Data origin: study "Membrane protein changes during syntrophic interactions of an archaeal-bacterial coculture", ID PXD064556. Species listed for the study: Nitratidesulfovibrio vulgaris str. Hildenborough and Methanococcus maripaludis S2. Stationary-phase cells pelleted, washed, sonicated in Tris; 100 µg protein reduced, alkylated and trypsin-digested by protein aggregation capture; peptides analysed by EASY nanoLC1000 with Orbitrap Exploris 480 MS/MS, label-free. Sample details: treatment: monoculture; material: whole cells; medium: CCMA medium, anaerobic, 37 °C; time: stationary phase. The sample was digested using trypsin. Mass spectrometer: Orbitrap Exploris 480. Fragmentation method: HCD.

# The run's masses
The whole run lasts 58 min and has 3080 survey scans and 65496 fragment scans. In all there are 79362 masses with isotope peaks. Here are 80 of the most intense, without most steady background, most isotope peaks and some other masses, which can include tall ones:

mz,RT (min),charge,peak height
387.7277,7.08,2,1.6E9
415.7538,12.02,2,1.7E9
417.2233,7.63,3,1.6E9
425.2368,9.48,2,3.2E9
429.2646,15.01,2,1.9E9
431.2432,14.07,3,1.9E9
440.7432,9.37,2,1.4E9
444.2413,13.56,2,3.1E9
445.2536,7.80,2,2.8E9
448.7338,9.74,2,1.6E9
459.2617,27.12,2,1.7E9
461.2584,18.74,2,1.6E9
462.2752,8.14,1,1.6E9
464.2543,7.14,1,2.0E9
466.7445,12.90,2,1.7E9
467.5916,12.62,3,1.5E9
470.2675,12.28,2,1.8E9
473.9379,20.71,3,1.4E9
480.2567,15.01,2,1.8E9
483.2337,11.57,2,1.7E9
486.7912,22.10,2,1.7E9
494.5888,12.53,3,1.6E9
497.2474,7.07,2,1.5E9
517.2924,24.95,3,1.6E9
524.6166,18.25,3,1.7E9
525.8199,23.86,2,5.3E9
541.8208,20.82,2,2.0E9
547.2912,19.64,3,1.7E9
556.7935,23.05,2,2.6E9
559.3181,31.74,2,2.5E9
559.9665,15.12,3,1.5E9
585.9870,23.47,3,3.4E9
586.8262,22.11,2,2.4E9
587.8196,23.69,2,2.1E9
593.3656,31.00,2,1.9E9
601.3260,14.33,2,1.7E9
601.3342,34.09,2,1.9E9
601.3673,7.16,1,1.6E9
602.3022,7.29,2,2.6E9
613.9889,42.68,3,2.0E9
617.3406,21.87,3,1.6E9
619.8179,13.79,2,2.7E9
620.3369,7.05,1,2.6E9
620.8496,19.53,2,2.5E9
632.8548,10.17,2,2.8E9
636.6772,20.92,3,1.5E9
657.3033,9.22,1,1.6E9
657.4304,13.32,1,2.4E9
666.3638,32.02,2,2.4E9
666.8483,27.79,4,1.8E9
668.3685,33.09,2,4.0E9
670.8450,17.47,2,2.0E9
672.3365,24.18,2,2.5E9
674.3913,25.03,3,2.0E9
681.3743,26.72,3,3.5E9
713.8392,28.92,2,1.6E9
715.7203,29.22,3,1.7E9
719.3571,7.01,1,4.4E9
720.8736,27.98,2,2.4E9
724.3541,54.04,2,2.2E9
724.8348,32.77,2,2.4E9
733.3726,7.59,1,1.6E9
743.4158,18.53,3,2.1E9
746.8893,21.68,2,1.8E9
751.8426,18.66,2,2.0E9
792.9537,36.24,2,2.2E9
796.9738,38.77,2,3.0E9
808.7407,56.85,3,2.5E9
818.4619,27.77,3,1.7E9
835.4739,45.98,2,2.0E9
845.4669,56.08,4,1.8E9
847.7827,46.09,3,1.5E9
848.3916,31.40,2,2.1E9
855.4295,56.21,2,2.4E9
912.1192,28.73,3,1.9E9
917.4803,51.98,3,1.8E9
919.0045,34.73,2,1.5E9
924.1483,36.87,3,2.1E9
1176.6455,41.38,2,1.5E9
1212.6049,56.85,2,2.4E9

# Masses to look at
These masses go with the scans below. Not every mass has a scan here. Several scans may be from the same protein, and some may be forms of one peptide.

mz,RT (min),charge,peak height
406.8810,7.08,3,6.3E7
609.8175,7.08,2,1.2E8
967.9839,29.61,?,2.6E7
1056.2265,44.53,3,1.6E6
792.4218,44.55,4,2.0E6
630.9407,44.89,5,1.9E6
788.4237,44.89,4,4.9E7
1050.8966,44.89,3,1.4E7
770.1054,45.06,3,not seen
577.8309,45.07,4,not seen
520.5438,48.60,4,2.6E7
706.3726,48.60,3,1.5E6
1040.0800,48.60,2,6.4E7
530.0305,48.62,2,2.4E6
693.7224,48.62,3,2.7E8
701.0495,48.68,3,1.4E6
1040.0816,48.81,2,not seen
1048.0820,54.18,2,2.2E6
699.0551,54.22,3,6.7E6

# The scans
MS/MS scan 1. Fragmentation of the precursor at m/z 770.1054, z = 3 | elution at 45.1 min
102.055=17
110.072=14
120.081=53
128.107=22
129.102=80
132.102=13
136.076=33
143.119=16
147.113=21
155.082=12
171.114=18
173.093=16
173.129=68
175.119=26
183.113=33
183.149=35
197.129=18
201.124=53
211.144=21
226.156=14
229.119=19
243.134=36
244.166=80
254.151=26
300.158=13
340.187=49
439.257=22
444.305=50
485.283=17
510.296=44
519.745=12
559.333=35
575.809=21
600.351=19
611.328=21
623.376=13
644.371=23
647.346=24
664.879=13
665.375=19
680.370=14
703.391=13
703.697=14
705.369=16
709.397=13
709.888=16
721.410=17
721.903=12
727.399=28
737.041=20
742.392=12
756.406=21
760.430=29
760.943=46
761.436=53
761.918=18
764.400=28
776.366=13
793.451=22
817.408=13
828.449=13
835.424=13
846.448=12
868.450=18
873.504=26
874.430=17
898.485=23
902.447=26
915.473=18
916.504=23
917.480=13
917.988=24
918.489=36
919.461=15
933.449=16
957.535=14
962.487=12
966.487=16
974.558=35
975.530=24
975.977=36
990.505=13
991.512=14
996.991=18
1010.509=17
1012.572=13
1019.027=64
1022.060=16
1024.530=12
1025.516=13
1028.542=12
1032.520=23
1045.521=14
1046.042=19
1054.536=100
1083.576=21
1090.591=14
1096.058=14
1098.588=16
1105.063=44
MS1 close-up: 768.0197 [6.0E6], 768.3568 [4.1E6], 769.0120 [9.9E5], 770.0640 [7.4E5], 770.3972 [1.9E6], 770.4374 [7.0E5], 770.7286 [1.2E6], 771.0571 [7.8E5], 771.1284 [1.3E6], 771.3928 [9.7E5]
Candidates, best first: {"KHETLAIVEEALTIIENRTK": 0.90}
Protein: Small ribosomal subunit protein uS7 (rps7, Q6LXI3)
Fragment annotation: Imm-E at 102.06, Imm-H at 110.07, y1-H2O at 129.10, y1 at 147.11, b10 2+ at 575.81, b11 2+ at 611.33, y11 2+ at 644.37, y5 at 647.35, b6 at 680.37, b13-H2O 2+ at 709.40, b13-NH3 2+ at 709.89, y19 3+ at 727.40, y6 at 760.43, b7 at 793.45, y7 at 873.50, y17 2+ at 957.54, y8 at 974.56, y18 2+ at 1022.06, y19 2+ at 1090.59

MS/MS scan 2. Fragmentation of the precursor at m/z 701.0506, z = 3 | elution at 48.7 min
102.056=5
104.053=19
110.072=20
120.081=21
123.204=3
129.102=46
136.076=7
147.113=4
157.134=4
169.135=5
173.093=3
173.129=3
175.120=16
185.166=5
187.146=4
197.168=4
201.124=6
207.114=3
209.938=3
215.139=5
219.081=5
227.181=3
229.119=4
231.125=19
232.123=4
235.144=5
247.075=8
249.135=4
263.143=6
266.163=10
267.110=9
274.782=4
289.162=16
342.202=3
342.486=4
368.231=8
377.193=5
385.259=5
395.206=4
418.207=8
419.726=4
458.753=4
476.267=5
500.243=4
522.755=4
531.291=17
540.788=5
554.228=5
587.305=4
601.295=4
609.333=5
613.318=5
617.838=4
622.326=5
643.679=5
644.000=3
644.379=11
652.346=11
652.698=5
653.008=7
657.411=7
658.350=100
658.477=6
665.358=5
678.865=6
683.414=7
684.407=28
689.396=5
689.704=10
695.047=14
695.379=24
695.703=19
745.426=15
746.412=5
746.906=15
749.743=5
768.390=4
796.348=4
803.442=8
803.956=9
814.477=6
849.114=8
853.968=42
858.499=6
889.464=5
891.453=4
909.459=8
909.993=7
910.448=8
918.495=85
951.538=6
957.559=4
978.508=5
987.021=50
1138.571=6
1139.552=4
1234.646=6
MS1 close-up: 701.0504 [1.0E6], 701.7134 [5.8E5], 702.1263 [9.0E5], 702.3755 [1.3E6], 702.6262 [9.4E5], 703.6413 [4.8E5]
Candidates, best first: unidentified

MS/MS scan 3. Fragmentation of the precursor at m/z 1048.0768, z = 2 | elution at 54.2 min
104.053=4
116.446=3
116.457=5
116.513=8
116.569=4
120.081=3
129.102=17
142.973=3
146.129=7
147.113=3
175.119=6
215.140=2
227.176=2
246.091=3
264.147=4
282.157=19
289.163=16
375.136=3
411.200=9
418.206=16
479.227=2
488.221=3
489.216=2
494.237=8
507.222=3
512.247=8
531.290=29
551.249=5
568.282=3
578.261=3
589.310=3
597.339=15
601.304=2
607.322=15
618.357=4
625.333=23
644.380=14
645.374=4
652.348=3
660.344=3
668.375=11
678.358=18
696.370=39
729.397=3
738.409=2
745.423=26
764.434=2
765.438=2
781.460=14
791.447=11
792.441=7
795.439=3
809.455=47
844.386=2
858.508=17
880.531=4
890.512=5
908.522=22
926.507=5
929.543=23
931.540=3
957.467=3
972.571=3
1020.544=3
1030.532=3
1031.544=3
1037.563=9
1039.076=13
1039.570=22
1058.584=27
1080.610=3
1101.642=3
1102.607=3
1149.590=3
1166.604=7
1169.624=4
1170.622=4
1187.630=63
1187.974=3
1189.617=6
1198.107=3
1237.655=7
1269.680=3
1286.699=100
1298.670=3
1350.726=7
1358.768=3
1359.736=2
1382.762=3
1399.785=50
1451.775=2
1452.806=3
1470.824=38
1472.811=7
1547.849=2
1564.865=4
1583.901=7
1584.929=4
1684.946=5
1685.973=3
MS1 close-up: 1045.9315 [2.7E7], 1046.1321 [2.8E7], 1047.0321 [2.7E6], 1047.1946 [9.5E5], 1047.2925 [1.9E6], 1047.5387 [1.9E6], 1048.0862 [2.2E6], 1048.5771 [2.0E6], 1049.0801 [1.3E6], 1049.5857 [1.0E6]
Candidates, best first: {"KH[+15.9949]ETLAIVEEALTIIENR": 0.75, "something unlisted": 0.25}
Protein: Small ribosomal subunit protein uS7 (rps7, Q6LXI3), if the peptide is right
Fragment annotation: y1 at 175.12, int(TL) at 215.14, int(II) at 227.18, b2-H2O at 264.15, b2 at 282.16, y2 at 289.16, b3 at 411.20, y3 at 418.21, b4-H2O at 494.24, b4 at 512.25, y4 at 531.29, a5 at 597.34, b5-H2O at 607.32, b5 at 625.33, y5 at 644.38, a6 at 668.38, b6-H2O at 678.36, b6 at 696.37, y6 at 745.42, a7 at 781.46, b7-H2O at 791.45, b7 at 809.46, y7 at 858.51, a8 at 880.53, b8-H2O at 890.51, b8 at 908.52, y8 at 929.54, b9-NH3 at 1020.54, b9 at 1037.56, prec-H2O 2+ at 1039.08, prec-NH3 2+ at 1039.57, y9 at 1058.58, b10-NH3 at 1149.59, b10 at 1166.60, y10-H2O at 1169.62, y10-H2O isotope at 1170.62, y10 at 1187.63, b11 at 1237.66, y11-NH3 at 1269.68, y11 at 1286.70, b12 at 1350.73, y12-NH3 at 1382.76, y12 at 1399.79, b13 at 1451.78, y13-H2O at 1452.81, y13 at 1470.82, b14-NH3 at 1547.85, b14 at 1564.87, y14 at 1583.90, y15 at 1684.95

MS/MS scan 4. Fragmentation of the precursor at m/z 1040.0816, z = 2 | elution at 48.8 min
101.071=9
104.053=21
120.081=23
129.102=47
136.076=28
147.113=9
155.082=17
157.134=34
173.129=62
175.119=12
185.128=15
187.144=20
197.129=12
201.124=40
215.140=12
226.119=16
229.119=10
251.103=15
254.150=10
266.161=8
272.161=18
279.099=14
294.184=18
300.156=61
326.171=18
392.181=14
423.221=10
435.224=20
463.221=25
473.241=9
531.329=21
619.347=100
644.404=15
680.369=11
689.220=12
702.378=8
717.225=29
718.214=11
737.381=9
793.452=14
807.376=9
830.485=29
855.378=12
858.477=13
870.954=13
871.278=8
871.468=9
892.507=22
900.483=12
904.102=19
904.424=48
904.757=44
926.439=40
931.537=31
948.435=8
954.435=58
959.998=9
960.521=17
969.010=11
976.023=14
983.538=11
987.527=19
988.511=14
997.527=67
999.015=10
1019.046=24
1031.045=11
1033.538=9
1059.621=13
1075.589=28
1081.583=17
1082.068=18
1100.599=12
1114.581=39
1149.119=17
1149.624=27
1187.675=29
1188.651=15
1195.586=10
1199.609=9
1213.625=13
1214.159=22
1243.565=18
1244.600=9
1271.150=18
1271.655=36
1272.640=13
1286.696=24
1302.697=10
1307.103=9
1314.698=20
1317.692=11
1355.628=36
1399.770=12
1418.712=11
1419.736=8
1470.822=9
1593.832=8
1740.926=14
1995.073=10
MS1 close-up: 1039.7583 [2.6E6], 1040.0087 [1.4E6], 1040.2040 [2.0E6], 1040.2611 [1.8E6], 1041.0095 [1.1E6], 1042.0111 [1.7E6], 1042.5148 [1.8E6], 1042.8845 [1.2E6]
Against scan 1, this peptide measures about 229.15 Da lighter. Recurring here: scan 1's b6 and b7. Shifted by that mass, divided by the ion's charge: that scan's y19 2+ to 976.02 (y17 2+ here).
Candidates, best first: {"KHETLAIVEEALTIIENR": 0.90}
Protein: Small ribosomal subunit protein uS7 (rps7, Q6LXI3)
Fragment annotation: y1 at 175.12, b2 at 266.16, b6 at 680.37, b7 at 793.45, y17 2+ at 976.02, y11 at 1286.70, b12-NH3 at 1317.69, y12 at 1399.77, y13 at 1470.82

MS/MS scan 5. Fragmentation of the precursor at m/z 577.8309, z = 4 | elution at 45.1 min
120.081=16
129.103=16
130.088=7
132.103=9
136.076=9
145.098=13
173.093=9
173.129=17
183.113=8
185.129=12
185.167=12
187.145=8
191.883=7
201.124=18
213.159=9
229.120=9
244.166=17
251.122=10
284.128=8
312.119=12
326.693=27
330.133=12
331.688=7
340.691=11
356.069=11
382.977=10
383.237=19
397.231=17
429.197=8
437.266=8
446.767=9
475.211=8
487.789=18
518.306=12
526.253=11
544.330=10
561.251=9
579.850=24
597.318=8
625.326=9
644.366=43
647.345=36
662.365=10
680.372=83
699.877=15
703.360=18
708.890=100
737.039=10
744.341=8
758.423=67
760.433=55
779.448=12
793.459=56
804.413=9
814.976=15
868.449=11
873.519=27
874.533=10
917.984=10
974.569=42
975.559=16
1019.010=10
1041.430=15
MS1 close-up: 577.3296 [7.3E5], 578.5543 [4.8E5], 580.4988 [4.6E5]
Same neutral mass as scan 1, at another charge and at about the same time. Shared peaks include that scan's b6, b7, y5, y6, y7, y8 and y11 2+.
Candidates, best first: {"KHETLAIVEEALTIIENRTK": 0.99}
Protein: Small ribosomal subunit protein uS7 (rps7, Q6LXI3)
Fragment annotation: y1-H2O at 129.10, y1-NH3 at 130.09, int(LA) at 185.13, int(IV-CO) at 185.17, int(VE-CO) at 201.12, int(IV) at 213.16, int(VE) at 229.12, int(EEA-H2O) at 312.12, int(EEA) at 330.13, b6-H2O 2+ at 331.69, b6 2+ at 340.69, b7 2+ at 397.23, int(VEEA) at 429.20, y7 2+ at 437.27, b8 2+ at 446.77, y8 2+ at 487.79, y4 at 518.31, y9 2+ at 544.33, y10 2+ at 579.85, y11 2+ at 644.37, y5 at 647.35, b6-H2O at 662.37, b6 at 680.37, y12-H2O 2+ at 699.88, y12 2+ at 708.89, y13 2+ at 758.42, y6 at 760.43, b7 at 793.46, y14 2+ at 814.98, y7 at 873.52, y8 at 974.57

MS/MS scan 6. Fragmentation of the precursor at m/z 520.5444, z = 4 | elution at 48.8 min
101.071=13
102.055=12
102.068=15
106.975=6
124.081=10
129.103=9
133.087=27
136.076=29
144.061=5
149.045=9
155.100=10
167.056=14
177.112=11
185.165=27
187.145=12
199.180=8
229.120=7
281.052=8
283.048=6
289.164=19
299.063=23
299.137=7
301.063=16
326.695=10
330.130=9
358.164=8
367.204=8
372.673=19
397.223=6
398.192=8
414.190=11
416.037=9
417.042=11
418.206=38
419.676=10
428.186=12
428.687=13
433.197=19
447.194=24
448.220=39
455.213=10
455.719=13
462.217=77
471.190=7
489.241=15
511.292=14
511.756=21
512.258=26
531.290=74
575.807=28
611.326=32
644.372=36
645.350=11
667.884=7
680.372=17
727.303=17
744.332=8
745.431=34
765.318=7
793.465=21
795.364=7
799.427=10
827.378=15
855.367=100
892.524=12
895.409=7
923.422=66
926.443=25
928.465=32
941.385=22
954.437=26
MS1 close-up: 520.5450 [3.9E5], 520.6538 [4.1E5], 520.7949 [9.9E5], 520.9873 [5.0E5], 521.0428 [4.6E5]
Against scan 1, the neutral mass is about 229.15 Da lighter. Shared peaks include that scan's b6, b7, b10 2+ and b11 2+. Shifted by that mass: scan 1's y5 to 418.21 (y3 here), y6 to 531.29 (y4 here), y7 to 644.37 (y5 here).
Candidates, best first: {"KHETLAIVEEALTIIENR": 0.99}
Protein: Small ribosomal subunit protein uS7 (rps7, Q6LXI3)
Fragment annotation: Imm-E at 102.06, y2 at 289.16, int(EEA) at 330.13, int(VEE) at 358.16, a3 at 367.20, y3 at 418.21, b9 2+ at 511.29, y4 at 531.29, b10 2+ at 575.81, b11 2+ at 611.33, y5 at 644.37, b6 at 680.37, y6 at 745.43, b7 at 793.47, b8 at 892.52

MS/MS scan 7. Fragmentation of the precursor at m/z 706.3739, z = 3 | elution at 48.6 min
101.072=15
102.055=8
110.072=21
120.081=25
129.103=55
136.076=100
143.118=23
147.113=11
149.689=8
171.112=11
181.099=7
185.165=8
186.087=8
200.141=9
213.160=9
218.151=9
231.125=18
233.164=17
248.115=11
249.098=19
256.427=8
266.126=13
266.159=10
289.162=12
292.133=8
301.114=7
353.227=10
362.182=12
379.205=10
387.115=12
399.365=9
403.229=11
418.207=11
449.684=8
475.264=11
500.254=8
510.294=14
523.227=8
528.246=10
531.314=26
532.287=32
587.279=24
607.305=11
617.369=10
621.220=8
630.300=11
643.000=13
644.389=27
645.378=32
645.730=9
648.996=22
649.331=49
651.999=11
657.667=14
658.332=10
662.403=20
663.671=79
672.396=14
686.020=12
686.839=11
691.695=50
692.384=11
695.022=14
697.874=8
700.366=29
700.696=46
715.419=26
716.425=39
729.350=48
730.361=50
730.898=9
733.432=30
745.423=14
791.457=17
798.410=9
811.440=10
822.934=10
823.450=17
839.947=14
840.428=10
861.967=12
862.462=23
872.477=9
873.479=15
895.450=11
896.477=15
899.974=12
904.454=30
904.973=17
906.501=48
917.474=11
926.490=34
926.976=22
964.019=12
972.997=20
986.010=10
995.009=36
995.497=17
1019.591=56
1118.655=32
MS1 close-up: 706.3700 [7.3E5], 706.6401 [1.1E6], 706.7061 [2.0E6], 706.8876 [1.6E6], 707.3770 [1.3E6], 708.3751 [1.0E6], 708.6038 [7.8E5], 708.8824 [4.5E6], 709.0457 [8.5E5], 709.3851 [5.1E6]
Candidates, best first: {"KHETLAIVEEALTIIENR with a potassium ion in place of a proton (+37.956 Da); the site is not settled": 0.25, "something unlisted": 0.75}
Protein: Small ribosomal subunit protein uS7 (rps7, Q6LXI3), if the peptide is right
Fragment annotation: Imm-E at 102.06, Imm-H at 110.07, b2 at 266.16, y2 at 289.16, y3 at 418.21, b11 2+ at 630.30, y17 3+ at 663.67, b12 2+ at 686.84, prec-H2O 3+ at 700.37, prec-NH3 3+ at 700.70, y6 at 745.42, y14 2+ at 811.44, y15 2+ at 861.97, y15 2+ isotope at 862.46, y16-H2O 2+ at 917.47, y16 2+ at 926.49, y17-H2O 2+ at 986.01, y17 2+ at 995.01

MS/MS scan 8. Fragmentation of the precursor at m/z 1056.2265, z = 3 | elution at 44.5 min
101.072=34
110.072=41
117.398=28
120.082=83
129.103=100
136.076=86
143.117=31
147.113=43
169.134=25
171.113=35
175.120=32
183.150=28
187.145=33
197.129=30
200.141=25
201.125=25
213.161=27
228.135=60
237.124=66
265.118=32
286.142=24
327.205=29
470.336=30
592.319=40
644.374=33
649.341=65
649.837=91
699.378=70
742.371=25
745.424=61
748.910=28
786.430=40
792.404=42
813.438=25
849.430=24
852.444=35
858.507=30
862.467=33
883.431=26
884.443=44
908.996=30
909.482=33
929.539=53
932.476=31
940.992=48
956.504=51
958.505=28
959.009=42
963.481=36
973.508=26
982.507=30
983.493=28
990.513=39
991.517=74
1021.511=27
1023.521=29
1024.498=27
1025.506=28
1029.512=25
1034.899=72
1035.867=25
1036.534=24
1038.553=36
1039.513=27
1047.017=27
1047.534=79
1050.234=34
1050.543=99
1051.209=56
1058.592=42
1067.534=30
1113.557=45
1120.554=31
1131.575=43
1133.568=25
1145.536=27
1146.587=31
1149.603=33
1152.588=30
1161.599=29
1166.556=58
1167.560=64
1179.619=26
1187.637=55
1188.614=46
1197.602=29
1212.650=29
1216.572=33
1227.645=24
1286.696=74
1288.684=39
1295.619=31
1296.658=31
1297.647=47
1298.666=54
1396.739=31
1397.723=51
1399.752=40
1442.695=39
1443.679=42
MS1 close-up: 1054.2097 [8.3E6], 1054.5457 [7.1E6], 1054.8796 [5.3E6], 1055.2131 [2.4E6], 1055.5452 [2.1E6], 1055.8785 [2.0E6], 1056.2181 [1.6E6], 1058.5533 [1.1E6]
Relative to scan 4, this peptide measures about 1087.51 Da heavier. Recurring here: scan 4's y1, y11 and y12.
Candidates, best first: {"LM[+15.9949]ANQNNTGKKHETLAIVEEALTIIENR": 0.90}
Protein: Small ribosomal subunit protein uS7 (rps7, Q6LXI3)
Fragment annotation: Imm-Q at 101.07, Imm-H at 110.07, y1 at 175.12, b2-CH4SO at 197.13, y5 at 644.37, y6 at 745.42, y7 at 858.51, b16 2+ at 884.44, y8 at 929.54, b17-NH3 2+ at 932.48, b17 2+ at 940.99, b18 2+ at 990.51, prec-CH4SO 3+ at 1034.90, prec-H2O 3+ at 1050.23, prec-NH3 3+ at 1050.54, y9 at 1058.59, b21-NH3 2+ at 1146.59, y10 at 1187.64, y11 at 1286.70, y23-NH3 2+ at 1288.68, y12 at 1399.75

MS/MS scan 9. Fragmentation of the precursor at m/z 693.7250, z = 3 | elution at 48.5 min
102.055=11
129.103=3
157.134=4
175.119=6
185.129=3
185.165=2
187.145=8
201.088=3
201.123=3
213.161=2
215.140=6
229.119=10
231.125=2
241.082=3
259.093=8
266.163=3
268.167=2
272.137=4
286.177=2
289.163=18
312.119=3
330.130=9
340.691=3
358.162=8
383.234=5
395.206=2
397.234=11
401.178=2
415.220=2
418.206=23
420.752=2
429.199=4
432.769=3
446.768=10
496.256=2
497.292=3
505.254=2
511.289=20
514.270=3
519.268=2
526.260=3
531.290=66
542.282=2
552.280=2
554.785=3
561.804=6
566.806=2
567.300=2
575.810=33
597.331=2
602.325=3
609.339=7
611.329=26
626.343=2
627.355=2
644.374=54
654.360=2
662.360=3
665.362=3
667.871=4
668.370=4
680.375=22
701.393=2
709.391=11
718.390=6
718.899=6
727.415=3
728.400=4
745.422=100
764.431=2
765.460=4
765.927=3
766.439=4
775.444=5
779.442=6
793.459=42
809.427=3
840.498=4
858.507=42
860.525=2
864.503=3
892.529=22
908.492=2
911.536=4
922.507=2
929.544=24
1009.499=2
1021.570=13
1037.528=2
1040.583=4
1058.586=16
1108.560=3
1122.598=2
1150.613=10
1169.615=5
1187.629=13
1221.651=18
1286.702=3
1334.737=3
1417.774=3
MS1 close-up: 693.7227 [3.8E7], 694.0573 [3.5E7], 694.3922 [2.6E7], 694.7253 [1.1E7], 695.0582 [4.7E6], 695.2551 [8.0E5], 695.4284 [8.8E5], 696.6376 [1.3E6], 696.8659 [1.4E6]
Same neutral mass as scan 4, at another charge and at about the same time. Shared peaks include that scan's b2, b6, b7, y1 and y11.
Candidates, best first: {"KHETLAIVEEALTIIENR": 0.99}
Protein: Small ribosomal subunit protein uS7 (rps7, Q6LXI3)
Fragment annotation: Imm-E at 102.06, int(LA-CO) at 157.13, y1 at 175.12, int(LA) at 185.13, int(IV-CO) at 185.17, int(TL-CO) at 187.15, int(EA) at 201.09, int(VE-CO) at 201.12, int(IV) at 213.16, int(TL) at 215.14, int(VE) at 229.12, int(EE-H2O) at 241.08, int(EE) at 259.09, b2 at 266.16, int(TLA-H2O) at 268.17, y2-NH3 at 272.14, int(TLA) at 286.18, y2 at 289.16, int(EEA-H2O) at 312.12, int(EEA) at 330.13, b6 2+ at 340.69, int(VEE) at 358.16, b3 at 395.21, b7 2+ at 397.23, y3-NH3 at 401.18, int(ETLA) at 415.22, y3 at 418.21, y7-H2O 2+ at 420.75, int(VEEA) at 429.20, b8 2+ at 446.77, b4 at 496.26, b9 2+ at 511.29, y4 at 531.29, b10-H2O 2+ at 566.81, b10-NH3 2+ at 567.30, b10 2+ at 575.81, b11-H2O 2+ at 602.33, b5 at 609.34, b11 2+ at 611.33, y5 at 644.37, b6-H2O at 662.36, b12 2+ at 667.87, b12 2+ isotope at 668.37, b6 at 680.38, b13-H2O 2+ at 709.39, b13 2+ at 718.39, y6-H2O at 727.42, y6-NH3 at 728.40, y6 at 745.42, a7 at 765.46, b14-H2O 2+ at 765.93, b7-H2O at 775.44, b7 at 793.46, y7-H2O at 840.50, y7 at 858.51, b8 at 892.53, y8-H2O at 911.54, y8 at 929.54, b9 at 1021.57, y9-H2O at 1040.58, y9 at 1058.59, b10 at 1150.61, y10-H2O at 1169.62, y10 at 1187.63, b11 at 1221.65, y11 at 1286.70, b12 at 1334.74, b13-H2O at 1417.77

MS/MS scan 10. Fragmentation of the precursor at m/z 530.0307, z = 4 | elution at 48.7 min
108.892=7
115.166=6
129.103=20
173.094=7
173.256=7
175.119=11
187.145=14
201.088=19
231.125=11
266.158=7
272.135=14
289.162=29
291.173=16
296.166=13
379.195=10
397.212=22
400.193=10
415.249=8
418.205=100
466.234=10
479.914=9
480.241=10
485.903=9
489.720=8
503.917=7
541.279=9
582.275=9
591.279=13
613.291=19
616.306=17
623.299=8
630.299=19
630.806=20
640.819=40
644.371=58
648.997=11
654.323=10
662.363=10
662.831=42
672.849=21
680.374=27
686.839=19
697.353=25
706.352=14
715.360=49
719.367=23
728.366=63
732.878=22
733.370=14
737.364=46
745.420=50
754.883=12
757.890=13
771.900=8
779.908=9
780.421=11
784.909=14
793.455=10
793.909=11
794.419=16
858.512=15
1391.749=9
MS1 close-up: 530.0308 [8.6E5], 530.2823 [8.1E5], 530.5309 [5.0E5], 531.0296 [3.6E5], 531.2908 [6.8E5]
Relative to scan 9, the neutral mass is about 37.94 Da heavier. Recurring here: that scan's b6, b7, y1, y2, y3, y5, y6 and y7. Moved by the same mass, divided by the ion's charge: scan 9's b11 2+ to 630.30, b12 2+ to 686.84, b13 2+ to 737.36.
Candidates, best first: {"KHETLAIVEEALTIIENR + a calcium ion in place of two protons (+37.947 Da) (site open)": 0.90}
Protein: Small ribosomal subunit protein uS7 (rps7, Q6LXI3)
Fragment annotation: y1 at 175.12, int(EA) at 201.09, b2 at 266.16, y2-NH3 at 272.14, y2 at 289.16, b5-H2O 2+ at 296.17, y3-H2O at 400.19, y3 at 418.21, y10 2+ at 613.29, b11 2+ at 630.30, b11 2+ isotope at 630.81, y5 at 644.37, y11-NH3 2+ at 654.32, b6-H2O at 662.36, y11 2+ at 662.83, b6 at 680.37, b12 2+ at 686.84, y12 2+ at 719.37, b13-H2O 2+ at 728.37, b13 2+ at 737.36, y6 at 745.42, y13 2+ at 754.88, b14-H2O 2+ at 784.91, b7 at 793.46, b14 2+ at 793.91, y7 at 858.51

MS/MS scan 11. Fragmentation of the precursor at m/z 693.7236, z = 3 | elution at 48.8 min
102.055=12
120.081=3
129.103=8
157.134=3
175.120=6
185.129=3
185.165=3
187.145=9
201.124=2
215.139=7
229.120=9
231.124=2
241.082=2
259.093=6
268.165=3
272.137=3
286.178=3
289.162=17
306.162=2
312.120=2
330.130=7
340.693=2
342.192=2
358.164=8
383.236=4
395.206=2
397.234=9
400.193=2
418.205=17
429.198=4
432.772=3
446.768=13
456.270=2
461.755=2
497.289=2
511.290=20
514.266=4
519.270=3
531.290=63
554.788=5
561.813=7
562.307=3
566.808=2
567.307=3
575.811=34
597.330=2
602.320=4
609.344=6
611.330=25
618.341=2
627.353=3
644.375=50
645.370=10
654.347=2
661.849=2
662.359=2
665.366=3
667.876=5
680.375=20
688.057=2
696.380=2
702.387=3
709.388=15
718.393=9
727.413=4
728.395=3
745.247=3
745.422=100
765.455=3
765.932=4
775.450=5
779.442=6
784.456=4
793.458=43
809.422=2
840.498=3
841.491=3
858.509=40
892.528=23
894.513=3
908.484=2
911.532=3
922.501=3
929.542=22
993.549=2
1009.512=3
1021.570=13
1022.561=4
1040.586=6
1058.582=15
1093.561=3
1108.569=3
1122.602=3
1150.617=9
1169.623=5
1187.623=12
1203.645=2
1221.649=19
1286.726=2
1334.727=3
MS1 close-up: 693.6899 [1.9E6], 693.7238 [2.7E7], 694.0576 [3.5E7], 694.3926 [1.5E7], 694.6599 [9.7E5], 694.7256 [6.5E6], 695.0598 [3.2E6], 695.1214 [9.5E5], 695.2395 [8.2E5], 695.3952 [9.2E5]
Same neutral mass as scan 4, at another charge and at about the same time. Shared peaks include that scan's b6, b7 and y1.
Candidates, best first: {"KHETLAIVEEALTIIENR": 0.99}
Protein: Small ribosomal subunit protein uS7 (rps7, Q6LXI3)
Fragment annotation: Imm-E at 102.06, int(LA-CO) at 157.13, y1 at 175.12, int(LA) at 185.13, int(TL-CO) at 187.15, int(VE-CO) at 201.12, int(TL) at 215.14, int(VE) at 229.12, int(EE-H2O) at 241.08, int(EE) at 259.09, int(TLA-H2O) at 268.17, y2-NH3 at 272.14, int(TLA) at 286.18, y2 at 289.16, int(EEA-H2O) at 312.12, int(EEA) at 330.13, b6 2+ at 340.69, int(VEE) at 358.16, b3 at 395.21, b7 2+ at 397.23, y3-H2O at 400.19, y3 at 418.21, int(VEEA) at 429.20, b8 2+ at 446.77, y8-H2O 2+ at 456.27, b9 2+ at 511.29, y4-NH3 at 514.27, y4 at 531.29, b10-H2O 2+ at 566.81, b10 2+ at 575.81, b11-H2O 2+ at 602.32, b5 at 609.34, b11 2+ at 611.33, y5-NH3 at 627.35, y5 at 644.38, b6-H2O at 662.36, b12 2+ at 667.88, b6 at 680.38, b13-H2O 2+ at 709.39, b13 2+ at 718.39, y6-H2O at 727.41, y6-NH3 at 728.40, y6 at 745.42, b14-H2O 2+ at 765.93, b7-H2O at 775.45, b7 at 793.46, y7-H2O at 840.50, y7 at 858.51, b8 at 892.53, y8-H2O at 911.53, y8 at 929.54, b9 at 1021.57, y9-H2O at 1040.59, y9 at 1058.58, b10 at 1150.62, y10-H2O at 1169.62, y10 at 1187.62, b11-H2O at 1203.65, b11 at 1221.65, b12 at 1334.73

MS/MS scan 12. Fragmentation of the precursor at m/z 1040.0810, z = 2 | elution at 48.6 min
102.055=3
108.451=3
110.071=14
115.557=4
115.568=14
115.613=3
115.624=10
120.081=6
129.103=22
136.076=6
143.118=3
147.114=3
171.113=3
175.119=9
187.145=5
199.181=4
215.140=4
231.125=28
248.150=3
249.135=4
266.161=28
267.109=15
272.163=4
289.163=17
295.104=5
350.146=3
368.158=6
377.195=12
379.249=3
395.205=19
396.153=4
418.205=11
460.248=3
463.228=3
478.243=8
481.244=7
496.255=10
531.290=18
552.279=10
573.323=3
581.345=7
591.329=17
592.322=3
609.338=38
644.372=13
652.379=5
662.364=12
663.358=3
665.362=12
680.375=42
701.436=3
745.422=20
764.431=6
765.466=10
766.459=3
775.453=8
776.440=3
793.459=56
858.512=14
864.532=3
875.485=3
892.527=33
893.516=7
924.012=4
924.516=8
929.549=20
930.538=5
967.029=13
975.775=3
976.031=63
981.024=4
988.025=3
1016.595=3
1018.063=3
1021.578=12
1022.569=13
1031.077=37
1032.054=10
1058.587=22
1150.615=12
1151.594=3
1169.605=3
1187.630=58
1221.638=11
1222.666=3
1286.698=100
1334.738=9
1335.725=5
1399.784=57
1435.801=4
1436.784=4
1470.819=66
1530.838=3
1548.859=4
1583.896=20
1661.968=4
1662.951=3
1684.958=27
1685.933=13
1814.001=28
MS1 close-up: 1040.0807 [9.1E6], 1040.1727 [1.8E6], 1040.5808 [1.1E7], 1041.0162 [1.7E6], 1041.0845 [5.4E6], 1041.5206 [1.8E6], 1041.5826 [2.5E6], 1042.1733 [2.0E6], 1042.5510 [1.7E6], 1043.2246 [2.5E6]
The same neutral mass as scan 6, in a different charge state and at about the same time. The peaks in common include scan 6's b6, b7, b8, y2, y3, y4, y5 and y6.
Candidates, best first: {"KHETLAIVEEALTIIENR": 0.99}
Protein: Small ribosomal subunit protein uS7 (rps7, Q6LXI3)
Fragment annotation: Imm-E at 102.06, Imm-H at 110.07, y1 at 175.12, int(TL-CO) at 187.15, int(TL) at 215.14, b2-H2O at 248.15, b2-NH3 at 249.14, b2 at 266.16, int(HE) at 267.11, y2 at 289.16, int(HET-H2O) at 350.15, int(HET) at 368.16, b3-H2O at 377.20, b3 at 395.21, y3 at 418.21, b4-H2O at 478.24, int(HETL) at 481.24, b4 at 496.26, y4 at 531.29, a5 at 581.35, b5-H2O at 591.33, b5 at 609.34, y5 at 644.37, a6 at 652.38, b6-H2O at 662.36, b6 at 680.38, y6 at 745.42, a7 at 765.47, b7-H2O at 775.45, b7-NH3 at 776.44, b7 at 793.46, y7 at 858.51, a8 at 864.53, b8 at 892.53, y8 at 929.55, y17-H2O 2+ at 967.03, y17 2+ at 976.03, b9 at 1021.58, prec-H2O 2+ at 1031.08, y9 at 1058.59, b10 at 1150.62, y10 at 1187.63, y11 at 1286.70, b12 at 1334.74, y12 at 1399.78, y13 at 1470.82, b14 at 1548.86, y14 at 1583.90, b15 at 1661.97, y15 at 1684.96, y16 at 1814.00

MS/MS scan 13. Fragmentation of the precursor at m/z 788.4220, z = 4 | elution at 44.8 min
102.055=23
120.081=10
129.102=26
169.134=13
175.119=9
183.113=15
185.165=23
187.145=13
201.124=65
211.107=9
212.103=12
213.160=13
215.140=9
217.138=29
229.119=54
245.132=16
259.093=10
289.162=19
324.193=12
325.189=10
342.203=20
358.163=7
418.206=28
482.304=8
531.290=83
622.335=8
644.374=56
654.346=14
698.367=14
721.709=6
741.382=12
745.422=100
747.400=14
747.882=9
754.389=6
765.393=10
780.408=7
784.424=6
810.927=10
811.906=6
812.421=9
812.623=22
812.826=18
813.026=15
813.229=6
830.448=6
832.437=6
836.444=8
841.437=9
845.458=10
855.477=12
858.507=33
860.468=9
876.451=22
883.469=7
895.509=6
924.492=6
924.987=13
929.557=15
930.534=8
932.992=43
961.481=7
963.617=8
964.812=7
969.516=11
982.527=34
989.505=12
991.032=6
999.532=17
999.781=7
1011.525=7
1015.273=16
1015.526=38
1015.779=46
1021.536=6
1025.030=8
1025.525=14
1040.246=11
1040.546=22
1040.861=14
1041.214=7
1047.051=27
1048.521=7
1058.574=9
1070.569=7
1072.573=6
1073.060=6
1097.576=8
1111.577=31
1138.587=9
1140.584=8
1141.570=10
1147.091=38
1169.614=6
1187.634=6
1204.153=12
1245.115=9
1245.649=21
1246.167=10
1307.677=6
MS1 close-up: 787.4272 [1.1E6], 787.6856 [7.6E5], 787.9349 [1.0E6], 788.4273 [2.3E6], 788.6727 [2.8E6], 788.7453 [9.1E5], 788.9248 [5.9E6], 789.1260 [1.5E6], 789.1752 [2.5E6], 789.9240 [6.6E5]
Compared with scan 8, this peptide measures about 16.00 Da lighter. The peaks in common include scan 8's y1, y5, y6, y7, y9 and y10. Shifted by that mass, divided by the ion's charge: scan 8's b16 2+ to 876.45, b17 2+ to 932.99, b18 2+ to 982.53.
Candidates, best first: {"LMANQNNTGKKHETLAIVEEALTIIENR": 0.90}
Protein: Small ribosomal subunit protein uS7 (rps7, Q6LXI3)
Fragment annotation: Imm-E at 102.06, y1 at 175.12, int(IV-CO) at 185.17, int(TL-CO) at 187.15, int(VE-CO) at 201.12, int(VE-H2O) at 211.11, int(IV) at 213.16, int(TL) at 215.14, a2 at 217.14, int(VE) at 229.12, b2 at 245.13, int(EE) at 259.09, y2 at 289.16, int(IVE-H2O) at 324.19, int(IVE) at 342.20, int(VEE) at 358.16, y3 at 418.21, y4 at 531.29, b17 3+ at 622.34, y5 at 644.37, b19 3+ at 698.37, b20 3+ at 741.38, y6 at 745.42, b23 3+ at 836.44, y7 at 858.51, b16 2+ at 876.45, b17 2+ at 932.99, y26 3+ at 969.52, b18 2+ at 982.53, b19 2+ at 1047.05, y9 at 1058.57, b20 2+ at 1111.58, b21-NH3 2+ at 1138.59, b21 2+ at 1147.09, y10-H2O at 1169.61, y10 at 1187.63, b23-NH3 2+ at 1245.65

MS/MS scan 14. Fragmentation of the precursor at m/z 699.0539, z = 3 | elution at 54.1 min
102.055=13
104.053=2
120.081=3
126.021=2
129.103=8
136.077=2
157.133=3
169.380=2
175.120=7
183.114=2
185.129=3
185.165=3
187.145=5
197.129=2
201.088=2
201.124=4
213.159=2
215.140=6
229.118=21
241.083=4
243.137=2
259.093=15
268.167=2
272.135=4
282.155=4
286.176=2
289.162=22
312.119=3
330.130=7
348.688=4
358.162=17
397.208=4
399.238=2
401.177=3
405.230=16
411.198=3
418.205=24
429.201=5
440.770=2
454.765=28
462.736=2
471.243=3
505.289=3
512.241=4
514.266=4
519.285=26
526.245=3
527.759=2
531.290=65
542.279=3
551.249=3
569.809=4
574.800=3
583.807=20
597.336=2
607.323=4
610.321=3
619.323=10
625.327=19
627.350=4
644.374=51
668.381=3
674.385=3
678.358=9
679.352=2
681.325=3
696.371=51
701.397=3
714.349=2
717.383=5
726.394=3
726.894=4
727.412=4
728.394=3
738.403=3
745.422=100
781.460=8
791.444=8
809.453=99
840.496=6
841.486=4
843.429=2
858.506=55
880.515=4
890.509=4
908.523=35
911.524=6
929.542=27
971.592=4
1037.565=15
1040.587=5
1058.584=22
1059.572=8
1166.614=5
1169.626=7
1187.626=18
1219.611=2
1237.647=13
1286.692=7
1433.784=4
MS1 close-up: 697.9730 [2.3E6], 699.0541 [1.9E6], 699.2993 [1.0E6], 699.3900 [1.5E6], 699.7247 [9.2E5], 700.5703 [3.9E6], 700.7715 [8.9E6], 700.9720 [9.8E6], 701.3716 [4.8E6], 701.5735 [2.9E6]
Compared with scan 9, the neutral mass is about 15.99 Da heavier. Recurring here: scan 9's y4, y5, y6, y7, y8, y9, y10 and y11. Shifted by that mass, divided by the ion's charge: scan 9's b2 to 282.16, b3 to 411.20, b5 to 625.33, b6 to 696.37, b6 2+ to 348.69.
Candidates, best first: {"KH[+15.9949]ETLAIVEEALTIIENR": 0.75, "something unlisted": 0.25}
Protein: Small ribosomal subunit protein uS7 (rps7, Q6LXI3), if the peptide is right
Fragment annotation: Imm-E at 102.06, int(LA-CO) at 157.13, y1 at 175.12, int(LA) at 185.13, int(IV-CO) at 185.17, int(TL-CO) at 187.15, int(TL-H2O) at 197.13, int(EA) at 201.09, int(VE-CO) at 201.12, int(IV) at 213.16, int(TL) at 215.14, int(VE) at 229.12, int(EE-H2O) at 241.08, int(EE) at 259.09, int(TLA-H2O) at 268.17, y2-NH3 at 272.14, b2 at 282.16, int(TLA) at 286.18, y2 at 289.16, int(EEA-H2O) at 312.12, int(EEA) at 330.13, b6 2+ at 348.69, int(VEE) at 358.16, y3-NH3 at 401.18, b7 2+ at 405.23, b3 at 411.20, y3 at 418.21, int(VEEA) at 429.20, b8 2+ at 454.77, int(IVEE) at 471.24, y4-NH3 at 514.27, b9 2+ at 519.29, y4 at 531.29, b10-H2O 2+ at 574.80, b10 2+ at 583.81, a5 at 597.34, b5-H2O at 607.32, b11-H2O 2+ at 610.32, b11 2+ at 619.32, b5 at 625.33, y5-NH3 at 627.35, y5 at 644.37, b6-H2O at 678.36, b6 at 696.37, b13-H2O 2+ at 717.38, b13 2+ at 726.39, b13 2+ isotope at 726.89, y6-H2O at 727.41, y6-NH3 at 728.39, y6 at 745.42, a7 at 781.46, b7-H2O at 791.44, b7 at 809.45, y7-H2O at 840.50, y7-NH3 at 841.49, y7 at 858.51, b8-H2O at 890.51, b8 at 908.52, y8-H2O at 911.52, y8 at 929.54, b9 at 1037.57, y9 at 1058.58, b10 at 1166.61, y10-H2O at 1169.63, y10 at 1187.63, b11 at 1237.65, y11 at 1286.69

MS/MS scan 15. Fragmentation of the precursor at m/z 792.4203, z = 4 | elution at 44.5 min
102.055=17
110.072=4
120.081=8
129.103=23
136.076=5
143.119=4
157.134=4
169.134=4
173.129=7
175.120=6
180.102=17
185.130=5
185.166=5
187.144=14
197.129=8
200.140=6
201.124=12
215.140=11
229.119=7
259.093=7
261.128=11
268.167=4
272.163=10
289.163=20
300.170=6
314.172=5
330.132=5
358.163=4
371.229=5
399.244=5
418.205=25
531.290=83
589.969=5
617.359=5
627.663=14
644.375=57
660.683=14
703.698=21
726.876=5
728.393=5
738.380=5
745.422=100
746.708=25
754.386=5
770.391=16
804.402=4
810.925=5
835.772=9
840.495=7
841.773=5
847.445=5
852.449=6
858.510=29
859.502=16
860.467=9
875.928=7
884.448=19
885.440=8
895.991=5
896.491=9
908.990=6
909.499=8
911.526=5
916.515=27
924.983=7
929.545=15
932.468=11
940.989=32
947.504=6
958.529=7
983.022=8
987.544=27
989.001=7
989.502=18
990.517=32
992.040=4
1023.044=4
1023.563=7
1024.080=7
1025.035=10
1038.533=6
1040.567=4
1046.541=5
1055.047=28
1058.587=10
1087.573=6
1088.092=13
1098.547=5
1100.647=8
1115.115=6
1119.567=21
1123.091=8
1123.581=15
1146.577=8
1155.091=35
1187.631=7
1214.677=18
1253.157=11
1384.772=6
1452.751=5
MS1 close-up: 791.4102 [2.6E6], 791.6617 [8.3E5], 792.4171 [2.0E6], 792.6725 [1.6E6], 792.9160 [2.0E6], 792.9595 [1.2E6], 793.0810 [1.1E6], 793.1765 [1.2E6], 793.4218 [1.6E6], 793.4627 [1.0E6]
Same neutral mass as scan 8, in a different charge state and at about the same time. The peaks in common include that scan's b18 2+, y1, y5, y6, y7, y8, y9 and y10.
Candidates, best first: {"LM[+15.9949]ANQNNTGKKHETLAIVEEALTIIENR": 0.90}
Protein: Small ribosomal subunit protein uS7 (rps7, Q6LXI3)
Fragment annotation: Imm-E at 102.06, Imm-H at 110.07, int(LA-CO) at 157.13, y1 at 175.12, int(LA) at 185.13, int(TL-CO) at 187.14, b2-CH4SO at 197.13, int(TL) at 215.14, int(VE) at 229.12, int(EE) at 259.09, b2 at 261.13, b3-CH4SO at 268.17, y2 at 289.16, int(EAL) at 314.17, int(EEA) at 330.13, int(VEE) at 358.16, y3 at 418.21, y4 at 531.29, b16 3+ at 589.97, b17 3+ at 627.66, y5 at 644.38, b18 3+ at 660.68, b19 3+ at 703.70, y6-NH3 at 728.39, y6 at 745.42, b20 3+ at 746.71, b21 3+ at 770.39, y7-H2O at 840.50, b23 3+ at 841.77, y7 at 858.51, b16-NH3 2+ at 875.93, b16 2+ at 884.45, y8-H2O at 911.53, y8 at 929.55, b17-NH3 2+ at 932.47, b17 2+ at 940.99, b18 2+ at 990.52, b19-NH3 2+ at 1046.54, b19 2+ at 1055.05, y9 at 1058.59, b20 2+ at 1119.57, b21-NH3 2+ at 1146.58, b21 2+ at 1155.09, y10 at 1187.63, b23-H2O 2+ at 1253.16
Likely interfering peptide: TVAVNLAGIEGTLAAGK (2+, m/z 792.95): b2 at 201.12, b3 at 272.16, b4 at 371.23, y7 at 617.36, y10 at 916.52, y11 at 987.54, y13 at 1214.68

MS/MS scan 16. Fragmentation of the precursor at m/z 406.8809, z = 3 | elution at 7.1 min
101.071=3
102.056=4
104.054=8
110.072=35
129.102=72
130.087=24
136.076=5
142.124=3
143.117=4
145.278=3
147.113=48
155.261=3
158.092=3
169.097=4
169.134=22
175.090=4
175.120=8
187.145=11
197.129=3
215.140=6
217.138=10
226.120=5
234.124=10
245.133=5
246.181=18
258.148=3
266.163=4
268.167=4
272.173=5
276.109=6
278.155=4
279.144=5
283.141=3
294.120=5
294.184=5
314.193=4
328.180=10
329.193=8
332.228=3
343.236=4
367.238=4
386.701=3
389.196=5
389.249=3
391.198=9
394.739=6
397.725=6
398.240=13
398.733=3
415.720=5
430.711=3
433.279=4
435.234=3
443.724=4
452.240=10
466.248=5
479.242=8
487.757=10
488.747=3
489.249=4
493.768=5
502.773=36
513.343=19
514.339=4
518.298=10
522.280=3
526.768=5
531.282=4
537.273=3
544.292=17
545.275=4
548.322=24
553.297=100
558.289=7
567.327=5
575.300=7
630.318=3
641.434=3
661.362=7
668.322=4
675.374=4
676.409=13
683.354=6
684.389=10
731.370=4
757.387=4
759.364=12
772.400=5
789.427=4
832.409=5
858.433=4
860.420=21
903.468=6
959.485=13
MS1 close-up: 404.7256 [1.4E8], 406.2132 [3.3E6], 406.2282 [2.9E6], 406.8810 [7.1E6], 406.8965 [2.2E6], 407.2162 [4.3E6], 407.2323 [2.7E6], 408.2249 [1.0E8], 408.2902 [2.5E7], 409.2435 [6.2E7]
Candidates, best first: {"LMANQNNTGKK": 0.99}
Protein: Small ribosomal subunit protein uS7 (rps7, Q6LXI3)
Fragment annotation: Imm-Q at 101.07, Imm-M at 104.05, y1-H2O at 129.10, y1-NH3 at 130.09, y1 at 147.11, y4 2+ at 217.14, b2 at 245.13, y3 at 332.23, y7-NH3 2+ at 386.70, y4 at 433.28, y8-NH3 2+ at 443.72, y8 2+ at 452.24, y9-NH3 2+ at 479.24, y9 2+ at 487.76, y6 at 661.36, y7-NH3 at 772.40, y7 at 789.43, y8 at 903.47

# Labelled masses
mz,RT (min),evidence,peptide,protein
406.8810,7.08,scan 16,LMANQNNTGKK,rps7
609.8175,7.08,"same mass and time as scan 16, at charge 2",LMANQNNTGKK,rps7
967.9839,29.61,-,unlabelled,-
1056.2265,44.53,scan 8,LM[+15.9949]ANQNNTGKKHETLAIVEEALTIIENR,rps7
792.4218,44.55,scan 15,LM[+15.9949]ANQNNTGKKHETLAIVEEALTIIENR,rps7
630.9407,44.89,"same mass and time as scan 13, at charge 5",LMANQNNTGKKHETLAIVEEALTIIENR,rps7
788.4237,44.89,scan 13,LMANQNNTGKKHETLAIVEEALTIIENR,rps7
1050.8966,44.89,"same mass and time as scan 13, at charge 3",LMANQNNTGKKHETLAIVEEALTIIENR,rps7
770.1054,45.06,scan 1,KHETLAIVEEALTIIENRTK,rps7
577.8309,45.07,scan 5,KHETLAIVEEALTIIENRTK,rps7
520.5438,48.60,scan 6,KHETLAIVEEALTIIENR,rps7
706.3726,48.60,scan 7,"KHETLAIVEEALTIIENR plus a potassium ion in place of a proton (+37.956 Da), site not determined (only a guess)","rps7, if the peptide is right"
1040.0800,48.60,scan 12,KHETLAIVEEALTIIENR,rps7
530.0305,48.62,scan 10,"KHETLAIVEEALTIIENR, carrying a calcium ion in place of two protons (+37.947 Da) at an undetermined site",rps7
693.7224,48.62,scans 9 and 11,KHETLAIVEEALTIIENR,rps7
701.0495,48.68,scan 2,unlabelled,-
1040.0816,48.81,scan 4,KHETLAIVEEALTIIENR,rps7
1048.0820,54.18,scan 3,KH[+15.9949]ETLAIVEEALTIIENR (uncertain),"rps7, if the peptide is right"
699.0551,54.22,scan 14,KH[+15.9949]ETLAIVEEALTIIENR (uncertain),"rps7, if the peptide is right"

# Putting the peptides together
- Scans 1, 4, 5, 6, 8, 9, 10, 11, 12, 13, 15 and 16: 4 peptides of Small ribosomal subunit protein uS7 (rps7, Q6LXI3). These scans cover residues 59-88 of its 188 residues. Scans 3, 7 and 14 may belong here too.